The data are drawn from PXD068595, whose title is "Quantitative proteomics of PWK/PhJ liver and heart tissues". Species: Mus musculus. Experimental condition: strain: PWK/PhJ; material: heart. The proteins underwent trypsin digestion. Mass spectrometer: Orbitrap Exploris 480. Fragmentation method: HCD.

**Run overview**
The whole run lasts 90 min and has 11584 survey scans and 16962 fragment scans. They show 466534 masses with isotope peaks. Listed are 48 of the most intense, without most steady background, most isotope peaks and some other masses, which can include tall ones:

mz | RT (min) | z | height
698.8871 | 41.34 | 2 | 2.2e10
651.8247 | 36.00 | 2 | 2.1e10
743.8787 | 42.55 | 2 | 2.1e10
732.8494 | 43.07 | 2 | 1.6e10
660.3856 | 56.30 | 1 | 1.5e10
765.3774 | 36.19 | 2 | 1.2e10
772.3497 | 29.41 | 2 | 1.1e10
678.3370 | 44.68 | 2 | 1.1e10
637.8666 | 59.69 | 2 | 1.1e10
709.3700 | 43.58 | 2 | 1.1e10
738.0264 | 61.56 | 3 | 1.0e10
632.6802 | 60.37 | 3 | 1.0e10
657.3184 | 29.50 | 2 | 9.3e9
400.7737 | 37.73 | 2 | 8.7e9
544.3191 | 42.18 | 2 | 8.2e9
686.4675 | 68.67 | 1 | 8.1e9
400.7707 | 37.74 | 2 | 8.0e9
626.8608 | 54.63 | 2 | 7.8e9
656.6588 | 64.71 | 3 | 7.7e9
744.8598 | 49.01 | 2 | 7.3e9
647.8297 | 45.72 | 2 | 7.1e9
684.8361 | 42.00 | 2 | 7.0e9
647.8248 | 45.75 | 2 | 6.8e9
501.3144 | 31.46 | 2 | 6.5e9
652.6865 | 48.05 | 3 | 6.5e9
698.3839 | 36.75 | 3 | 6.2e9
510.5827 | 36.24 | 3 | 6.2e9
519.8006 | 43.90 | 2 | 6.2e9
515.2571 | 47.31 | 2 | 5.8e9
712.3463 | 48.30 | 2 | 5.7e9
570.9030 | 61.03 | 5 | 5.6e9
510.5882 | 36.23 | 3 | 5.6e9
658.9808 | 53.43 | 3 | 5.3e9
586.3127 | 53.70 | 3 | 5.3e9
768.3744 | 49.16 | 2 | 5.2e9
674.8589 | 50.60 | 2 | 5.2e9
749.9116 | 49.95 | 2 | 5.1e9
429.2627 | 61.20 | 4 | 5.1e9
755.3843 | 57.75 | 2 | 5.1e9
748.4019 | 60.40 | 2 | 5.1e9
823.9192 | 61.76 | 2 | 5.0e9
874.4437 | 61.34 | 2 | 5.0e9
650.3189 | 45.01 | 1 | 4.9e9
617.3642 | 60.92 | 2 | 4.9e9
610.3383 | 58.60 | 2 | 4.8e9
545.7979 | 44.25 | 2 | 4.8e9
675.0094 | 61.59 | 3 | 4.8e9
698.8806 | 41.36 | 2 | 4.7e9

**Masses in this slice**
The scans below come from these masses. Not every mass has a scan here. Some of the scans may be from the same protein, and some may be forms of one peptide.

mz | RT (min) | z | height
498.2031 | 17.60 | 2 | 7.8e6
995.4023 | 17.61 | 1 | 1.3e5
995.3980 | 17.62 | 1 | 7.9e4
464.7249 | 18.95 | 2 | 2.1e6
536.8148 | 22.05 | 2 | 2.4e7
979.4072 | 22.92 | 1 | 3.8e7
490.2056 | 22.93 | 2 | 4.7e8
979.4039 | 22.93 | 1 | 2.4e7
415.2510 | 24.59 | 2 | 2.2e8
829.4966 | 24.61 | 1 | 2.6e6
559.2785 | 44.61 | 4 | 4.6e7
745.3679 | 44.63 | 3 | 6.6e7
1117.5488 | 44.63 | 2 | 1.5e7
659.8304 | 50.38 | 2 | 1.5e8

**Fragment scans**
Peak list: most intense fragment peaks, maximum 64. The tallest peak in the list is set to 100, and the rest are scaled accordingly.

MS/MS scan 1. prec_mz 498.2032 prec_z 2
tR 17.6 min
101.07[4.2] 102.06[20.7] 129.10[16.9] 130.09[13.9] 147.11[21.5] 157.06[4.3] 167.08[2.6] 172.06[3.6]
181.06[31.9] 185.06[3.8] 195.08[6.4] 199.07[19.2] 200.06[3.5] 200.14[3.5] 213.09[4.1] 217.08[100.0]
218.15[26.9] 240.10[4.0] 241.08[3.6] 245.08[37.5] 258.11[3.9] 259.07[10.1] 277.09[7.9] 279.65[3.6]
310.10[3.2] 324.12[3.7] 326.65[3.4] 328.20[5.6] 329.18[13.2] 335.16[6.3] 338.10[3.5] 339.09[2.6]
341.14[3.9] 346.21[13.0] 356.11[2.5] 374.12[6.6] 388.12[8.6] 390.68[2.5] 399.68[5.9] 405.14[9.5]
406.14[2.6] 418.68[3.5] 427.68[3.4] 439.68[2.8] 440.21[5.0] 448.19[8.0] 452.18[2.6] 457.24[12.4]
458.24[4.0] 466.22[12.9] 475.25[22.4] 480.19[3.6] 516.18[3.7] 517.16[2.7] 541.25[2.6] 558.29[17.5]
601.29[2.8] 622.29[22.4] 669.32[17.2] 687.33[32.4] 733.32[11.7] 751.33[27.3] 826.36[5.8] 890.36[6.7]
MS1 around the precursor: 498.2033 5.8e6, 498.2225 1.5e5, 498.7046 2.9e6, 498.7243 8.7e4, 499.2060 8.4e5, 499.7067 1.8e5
Proposed peptide: DEEM(+15.99)EQAK
Conf.: secure
From: Myosin-6 (Myh6, Q02566) (or a close relative)
Interpreted peaks: 147.11 is y1 +K, 218.15 is y2 +A, 346.21 is y3 +Q, 475.25 is y4 +E, 622.29 is y5 +M(+15.99), 751.33 is y6 +E, 245.08 is b2 +DE, 374.12 is b3 +E, 129.10 is y1-H2O, 130.09 is y1-NH3, 200.14 is y2-H2O, 328.20 is y3-H2O, 329.18 is y3-NH3, 457.24 is y4-H2O, 558.29 is y5-CH4SO, 687.33 is y6-CH4SO, 733.32 is y6-H2O, 356.11 is b3-H2O, 217.08 is a2, 240.10 is internal EQ-H2O, 258.11 is internal EQ, 259.07 is internal EM(+15.99)-H2O, 277.09 is internal EM(+15.99), 405.14 is internal M(+15.99)EQ, 101.07 is imm(Q), 102.06 is imm(E)

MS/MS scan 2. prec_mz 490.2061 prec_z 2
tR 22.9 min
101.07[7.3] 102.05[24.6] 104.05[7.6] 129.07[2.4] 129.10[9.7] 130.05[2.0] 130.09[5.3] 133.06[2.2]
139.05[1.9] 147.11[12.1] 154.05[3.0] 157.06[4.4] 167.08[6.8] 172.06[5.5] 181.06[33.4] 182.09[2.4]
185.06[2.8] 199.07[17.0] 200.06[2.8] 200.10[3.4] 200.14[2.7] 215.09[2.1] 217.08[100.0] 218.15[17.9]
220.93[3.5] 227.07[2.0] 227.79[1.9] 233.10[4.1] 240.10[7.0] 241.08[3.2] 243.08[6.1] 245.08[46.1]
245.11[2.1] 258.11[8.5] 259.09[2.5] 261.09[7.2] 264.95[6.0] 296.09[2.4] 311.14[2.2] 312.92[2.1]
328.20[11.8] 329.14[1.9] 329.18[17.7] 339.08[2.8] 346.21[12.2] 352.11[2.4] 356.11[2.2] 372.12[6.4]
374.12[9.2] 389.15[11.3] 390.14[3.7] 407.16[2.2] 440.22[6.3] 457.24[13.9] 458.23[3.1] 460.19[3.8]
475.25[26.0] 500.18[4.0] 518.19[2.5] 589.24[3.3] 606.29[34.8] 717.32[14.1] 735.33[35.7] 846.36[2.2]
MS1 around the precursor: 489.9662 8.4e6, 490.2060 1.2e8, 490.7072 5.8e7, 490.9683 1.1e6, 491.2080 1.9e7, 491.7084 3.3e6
Compared with scan 1, this peptide measures about 15.99 Da lighter. Recurring here: scan 1's b2, b3, y1, y2, y3 and y4. Moved by the same mass: that scan's y5 to 606.29, y6 to 735.33.
Proposed peptide: DEEMEQAK
Conf.: secure
From: Myosin-6 (Myh6, Q02566) (or a close relative)
Interpreted peaks: 147.11 is y1 +K, 218.15 is y2 +A, 346.21 is y3 +Q, 475.25 is y4 +E, 606.29 is y5 +M, 735.33 is y6 +E, 245.08 is b2 +DE, 374.12 is b3 +E, 129.10 is y1-H2O, 130.09 is y1-NH3, 200.14 is y2-H2O, 328.20 is y3-H2O, 329.18 is y3-NH3, 457.24 is y4-H2O, 717.32 is y6-H2O, 846.36 is y7-H2O, 227.07 is b2-H2O, 356.11 is b3-H2O, 217.08 is a2, 200.10 is internal QA, 233.10 is internal EM-CO, 240.10 is internal EQ-H2O, 241.08 is internal EE-H2O, 243.08 is internal EM-H2O, 258.11 is internal EQ, 259.09 is internal EE, 261.09 is internal EM, 311.14 is internal EQA-H2O, 329.14 is internal EQA, 389.15 is internal MEQ, 460.19 is internal MEQA, 518.19 is internal EMEQ, 101.07 is imm(Q), 102.05 is imm(E), 104.05 is imm(M)

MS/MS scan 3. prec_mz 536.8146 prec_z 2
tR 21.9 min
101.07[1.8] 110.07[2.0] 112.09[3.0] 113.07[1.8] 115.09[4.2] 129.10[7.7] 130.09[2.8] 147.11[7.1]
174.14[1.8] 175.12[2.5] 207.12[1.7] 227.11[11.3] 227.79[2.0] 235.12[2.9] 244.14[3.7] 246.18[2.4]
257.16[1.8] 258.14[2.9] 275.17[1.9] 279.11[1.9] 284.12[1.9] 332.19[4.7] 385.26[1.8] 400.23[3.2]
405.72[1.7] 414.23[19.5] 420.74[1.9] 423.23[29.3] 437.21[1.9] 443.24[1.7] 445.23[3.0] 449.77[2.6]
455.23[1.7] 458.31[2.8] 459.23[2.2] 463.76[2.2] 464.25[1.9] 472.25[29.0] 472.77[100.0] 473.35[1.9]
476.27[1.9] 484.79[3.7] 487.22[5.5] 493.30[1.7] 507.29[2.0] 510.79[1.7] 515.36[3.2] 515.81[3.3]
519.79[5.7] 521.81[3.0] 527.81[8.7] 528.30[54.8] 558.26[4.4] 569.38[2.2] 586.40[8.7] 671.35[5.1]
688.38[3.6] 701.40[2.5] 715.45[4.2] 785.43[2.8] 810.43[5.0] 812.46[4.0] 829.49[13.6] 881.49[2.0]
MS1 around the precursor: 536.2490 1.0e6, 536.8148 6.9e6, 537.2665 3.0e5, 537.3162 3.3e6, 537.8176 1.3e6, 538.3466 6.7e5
Proposed peptide: SRNEALRVK
Conf.: secure
From: Myosin-6 (Myh6, Q02566) (or a close relative)
Interpreted peaks: 147.11 is y1 +K, 246.18 is y2 +V, 515.36 is y4 +LR, 586.40 is y5 +A, 715.45 is y6 +E, 829.49 is y7 +N, 493.30 is y8^2 +R, 244.14 is b2 +SR, 487.22 is b4 +NE, 558.26 is b5 +A, 671.35 is b6 +L, 414.23 is b7^2 +R, 463.76 is b8^2 +V, 129.10 is y1-H2O, 130.09 is y1-NH3, 385.26 is y3-NH3, 569.38 is y5-NH3, 812.46 is y7-NH3, 484.79 is y8-NH3^2, 227.11 is b2-NH3, 810.43 is b7-NH3, 405.72 is b7-NH3^2, 459.23 is a4, 527.81 is p-H2O^2, 528.30 is p-NH3^2, 112.09 is imm(R-NH3)

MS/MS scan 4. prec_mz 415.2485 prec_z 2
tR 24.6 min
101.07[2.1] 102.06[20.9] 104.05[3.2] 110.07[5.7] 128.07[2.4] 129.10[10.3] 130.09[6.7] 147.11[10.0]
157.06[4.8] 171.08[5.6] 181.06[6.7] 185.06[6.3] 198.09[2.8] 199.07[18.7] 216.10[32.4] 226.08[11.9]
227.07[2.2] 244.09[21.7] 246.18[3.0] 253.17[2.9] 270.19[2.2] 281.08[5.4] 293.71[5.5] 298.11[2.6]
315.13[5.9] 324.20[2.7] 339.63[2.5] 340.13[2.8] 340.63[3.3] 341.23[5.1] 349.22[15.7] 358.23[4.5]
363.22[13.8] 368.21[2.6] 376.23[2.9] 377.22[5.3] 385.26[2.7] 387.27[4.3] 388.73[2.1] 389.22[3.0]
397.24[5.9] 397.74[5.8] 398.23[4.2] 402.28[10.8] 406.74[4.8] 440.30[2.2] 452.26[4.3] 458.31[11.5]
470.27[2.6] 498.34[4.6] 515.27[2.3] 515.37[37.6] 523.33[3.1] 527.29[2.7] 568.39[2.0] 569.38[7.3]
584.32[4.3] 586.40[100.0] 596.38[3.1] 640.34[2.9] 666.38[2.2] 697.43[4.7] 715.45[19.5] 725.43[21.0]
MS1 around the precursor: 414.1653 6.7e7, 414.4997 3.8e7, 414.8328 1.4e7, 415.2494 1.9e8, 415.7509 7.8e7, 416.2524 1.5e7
Compared with scan 3, the neutral mass is about 243.13 Da lighter. The peaks in common include that scan's y1, y2, y4, y5 and y6. Moved by the same mass: that scan's b4 to 244.09 (b2 here), b5 to 315.13 (b3 here).
Proposed peptide: NEALRVK
Conf.: secure
From: Myosin-6 (Myh6, Q02566) (or a close relative)
Interpreted peaks: 147.11 is y1 +K, 246.18 is y2 +V, 402.28 is y3 +R, 515.37 is y4 +L, 586.40 is y5 +A, 293.71 is y5^2, 715.45 is y6 +E, 358.23 is y6^2, 244.09 is b2 +NE, 315.13 is b3 +A, 584.32 is b5 +LR, 129.10 is y1-H2O, 130.09 is y1-NH3, 385.26 is y3-NH3, 498.34 is y4-NH3, 569.38 is y5-NH3, 697.43 is y6-H2O, 349.22 is y6-H2O^2, 226.08 is b2-H2O, 227.07 is b2-NH3, 298.11 is b3-NH3, 216.10 is a2, 406.74 is p-NH3^2, 270.19 is internal LR, 341.23 is internal ALR, 440.30 is internal ALRV, 470.27 is internal EALR, 102.06 is imm(E)

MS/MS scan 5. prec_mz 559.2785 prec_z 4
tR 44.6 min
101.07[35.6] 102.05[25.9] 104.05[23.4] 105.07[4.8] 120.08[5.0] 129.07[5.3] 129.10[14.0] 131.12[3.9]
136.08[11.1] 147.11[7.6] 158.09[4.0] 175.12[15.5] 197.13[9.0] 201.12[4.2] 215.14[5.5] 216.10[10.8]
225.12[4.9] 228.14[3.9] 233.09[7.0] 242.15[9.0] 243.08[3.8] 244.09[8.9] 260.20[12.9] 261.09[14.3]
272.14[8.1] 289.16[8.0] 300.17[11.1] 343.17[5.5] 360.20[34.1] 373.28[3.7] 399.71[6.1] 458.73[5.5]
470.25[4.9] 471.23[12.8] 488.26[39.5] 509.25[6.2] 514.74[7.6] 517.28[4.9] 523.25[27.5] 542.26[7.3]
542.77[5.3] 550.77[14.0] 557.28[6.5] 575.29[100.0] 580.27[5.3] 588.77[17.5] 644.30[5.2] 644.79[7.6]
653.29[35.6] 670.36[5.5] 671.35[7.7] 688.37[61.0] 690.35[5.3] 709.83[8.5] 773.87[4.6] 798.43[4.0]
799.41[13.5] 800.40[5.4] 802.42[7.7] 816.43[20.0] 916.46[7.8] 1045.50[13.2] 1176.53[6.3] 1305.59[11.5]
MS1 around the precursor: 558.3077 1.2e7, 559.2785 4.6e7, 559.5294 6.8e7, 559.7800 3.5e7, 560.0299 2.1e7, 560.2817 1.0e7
Proposed peptide: KKMEGDLNEMEIQLSQANR
Conf.: secure
From: Myosin-6 (Myh6, Q02566)
Interpreted peaks: 175.12 is y1 +R, 289.16 is y2 +N, 360.20 is y3 +A, 488.26 is y4 +Q, 575.29 is y5 +S, 688.37 is y6 +L, 816.43 is y7 +Q, 129.10 is b2^2 +KK, 517.28 is b4 +ME, 802.42 is b7 +GDL, 916.46 is b8 +N, 458.73 is b8^2, 1045.50 is b9 +E, 523.25 is b9^2, 1176.53 is b10 +M, 588.77 is b10^2, 1305.59 is b11 +E, 653.29 is b11^2, 709.83 is b12^2 +I, 773.87 is b13^2 +Q, 158.09 is y1-NH3, 272.14 is y2-NH3, 343.17 is y3-NH3, 470.25 is y4-H2O, 471.23 is y4-NH3, 670.36 is y6-H2O, 671.35 is y6-NH3, 799.41 is y7-NH3, 399.71 is y7-H2O^2, 557.28 is b5-NH3, 514.74 is b9-NH3^2, 644.79 is b11-NH3^2, 201.12 is internal LS, 216.10 is internal SQ, 228.14 is internal LN, 233.09 is internal ME-CO, 242.15 is internal IQ, 243.08 is internal ME-H2O, 244.09 is internal NE, 261.09 is internal ME, 101.07 is imm(Q), 102.05 is imm(E), 104.05 is imm(M)

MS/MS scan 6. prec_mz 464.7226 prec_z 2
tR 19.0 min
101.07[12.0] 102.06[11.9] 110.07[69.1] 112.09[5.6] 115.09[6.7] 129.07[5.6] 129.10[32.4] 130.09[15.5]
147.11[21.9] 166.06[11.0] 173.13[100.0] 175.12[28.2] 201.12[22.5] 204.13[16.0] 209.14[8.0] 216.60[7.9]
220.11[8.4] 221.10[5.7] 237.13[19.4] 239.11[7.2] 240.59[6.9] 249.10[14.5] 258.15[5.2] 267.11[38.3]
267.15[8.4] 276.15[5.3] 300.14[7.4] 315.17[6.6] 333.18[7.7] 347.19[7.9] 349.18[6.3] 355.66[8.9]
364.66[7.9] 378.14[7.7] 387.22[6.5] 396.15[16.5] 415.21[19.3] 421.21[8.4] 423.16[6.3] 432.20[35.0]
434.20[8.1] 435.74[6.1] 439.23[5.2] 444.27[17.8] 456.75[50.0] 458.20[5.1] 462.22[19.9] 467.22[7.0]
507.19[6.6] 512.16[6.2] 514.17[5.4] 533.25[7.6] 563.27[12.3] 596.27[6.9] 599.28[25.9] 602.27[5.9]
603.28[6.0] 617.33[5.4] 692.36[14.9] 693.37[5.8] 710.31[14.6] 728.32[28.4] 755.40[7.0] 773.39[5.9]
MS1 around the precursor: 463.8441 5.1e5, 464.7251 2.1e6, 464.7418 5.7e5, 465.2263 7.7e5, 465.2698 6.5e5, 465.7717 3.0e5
Proposed peptide: SLEHEEGK
Conf.: secure
From: Myosin-6 (Myh6, Q02566) (or a close relative)
Interpreted peaks: 147.11 is y1 +K, 204.13 is y2 +G, 333.18 is y3 +E, 462.22 is y4 +E, 599.28 is y5 +H, 300.14 is y5^2, 728.32 is y6 +E, 364.66 is y6^2, 421.21 is y7^2 +L, 201.12 is b2 +SL, 467.22 is b4 +EH, 596.27 is b5 +E, 129.10 is y1-H2O, 130.09 is y1-NH3, 315.17 is y3-H2O, 710.31 is y6-H2O, 355.66 is y6-H2O^2, 173.13 is a2, 439.23 is a4, 239.11 is internal EH-CO, 249.10 is internal EH-H2O, 267.11 is internal EH, 378.14 is internal EHE-H2O, 396.15 is internal EHE, 102.06 is imm(E), 110.07 is imm(H)

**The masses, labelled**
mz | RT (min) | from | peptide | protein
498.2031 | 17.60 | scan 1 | DEEM(+15.99)EQAK | Myh6 (or a close relative)
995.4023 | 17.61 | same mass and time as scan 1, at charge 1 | DEEM(+15.99)EQAK | Myh6 (or a close relative)
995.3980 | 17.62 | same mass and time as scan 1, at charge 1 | DEEM(+15.99)EQAK | Myh6 (or a close relative)
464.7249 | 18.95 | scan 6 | SLEHEEGK | Myh6 (or a close relative)
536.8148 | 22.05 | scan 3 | SRNEALRVK | Myh6 (or a close relative)
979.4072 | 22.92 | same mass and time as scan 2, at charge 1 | DEEMEQAK | Myh6 (or a close relative)
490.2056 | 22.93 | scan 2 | DEEMEQAK | Myh6 (or a close relative)
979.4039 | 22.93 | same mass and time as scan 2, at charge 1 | DEEMEQAK | Myh6 (or a close relative)
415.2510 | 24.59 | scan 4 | NEALRVK | Myh6 (or a close relative)
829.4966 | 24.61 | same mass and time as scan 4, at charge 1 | NEALRVK | Myh6 (or a close relative)
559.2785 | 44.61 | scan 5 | KKMEGDLNEMEIQLSQANR | Myh6
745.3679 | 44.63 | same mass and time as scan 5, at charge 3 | KKMEGDLNEMEIQLSQANR | Myh6
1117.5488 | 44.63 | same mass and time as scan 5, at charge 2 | KKMEGDLNEMEIQLSQANR | Myh6
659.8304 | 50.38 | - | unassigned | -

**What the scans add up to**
- Scans 1, 2, 3, 4, 5 and 6: 5 peptides of Myosin-6 (Myh6, Q02566). These scans cover residues 1552-1559, 1582-1589 and 1609-1636 of its 1938 residues. 4 of the peptides could also come from a close relative.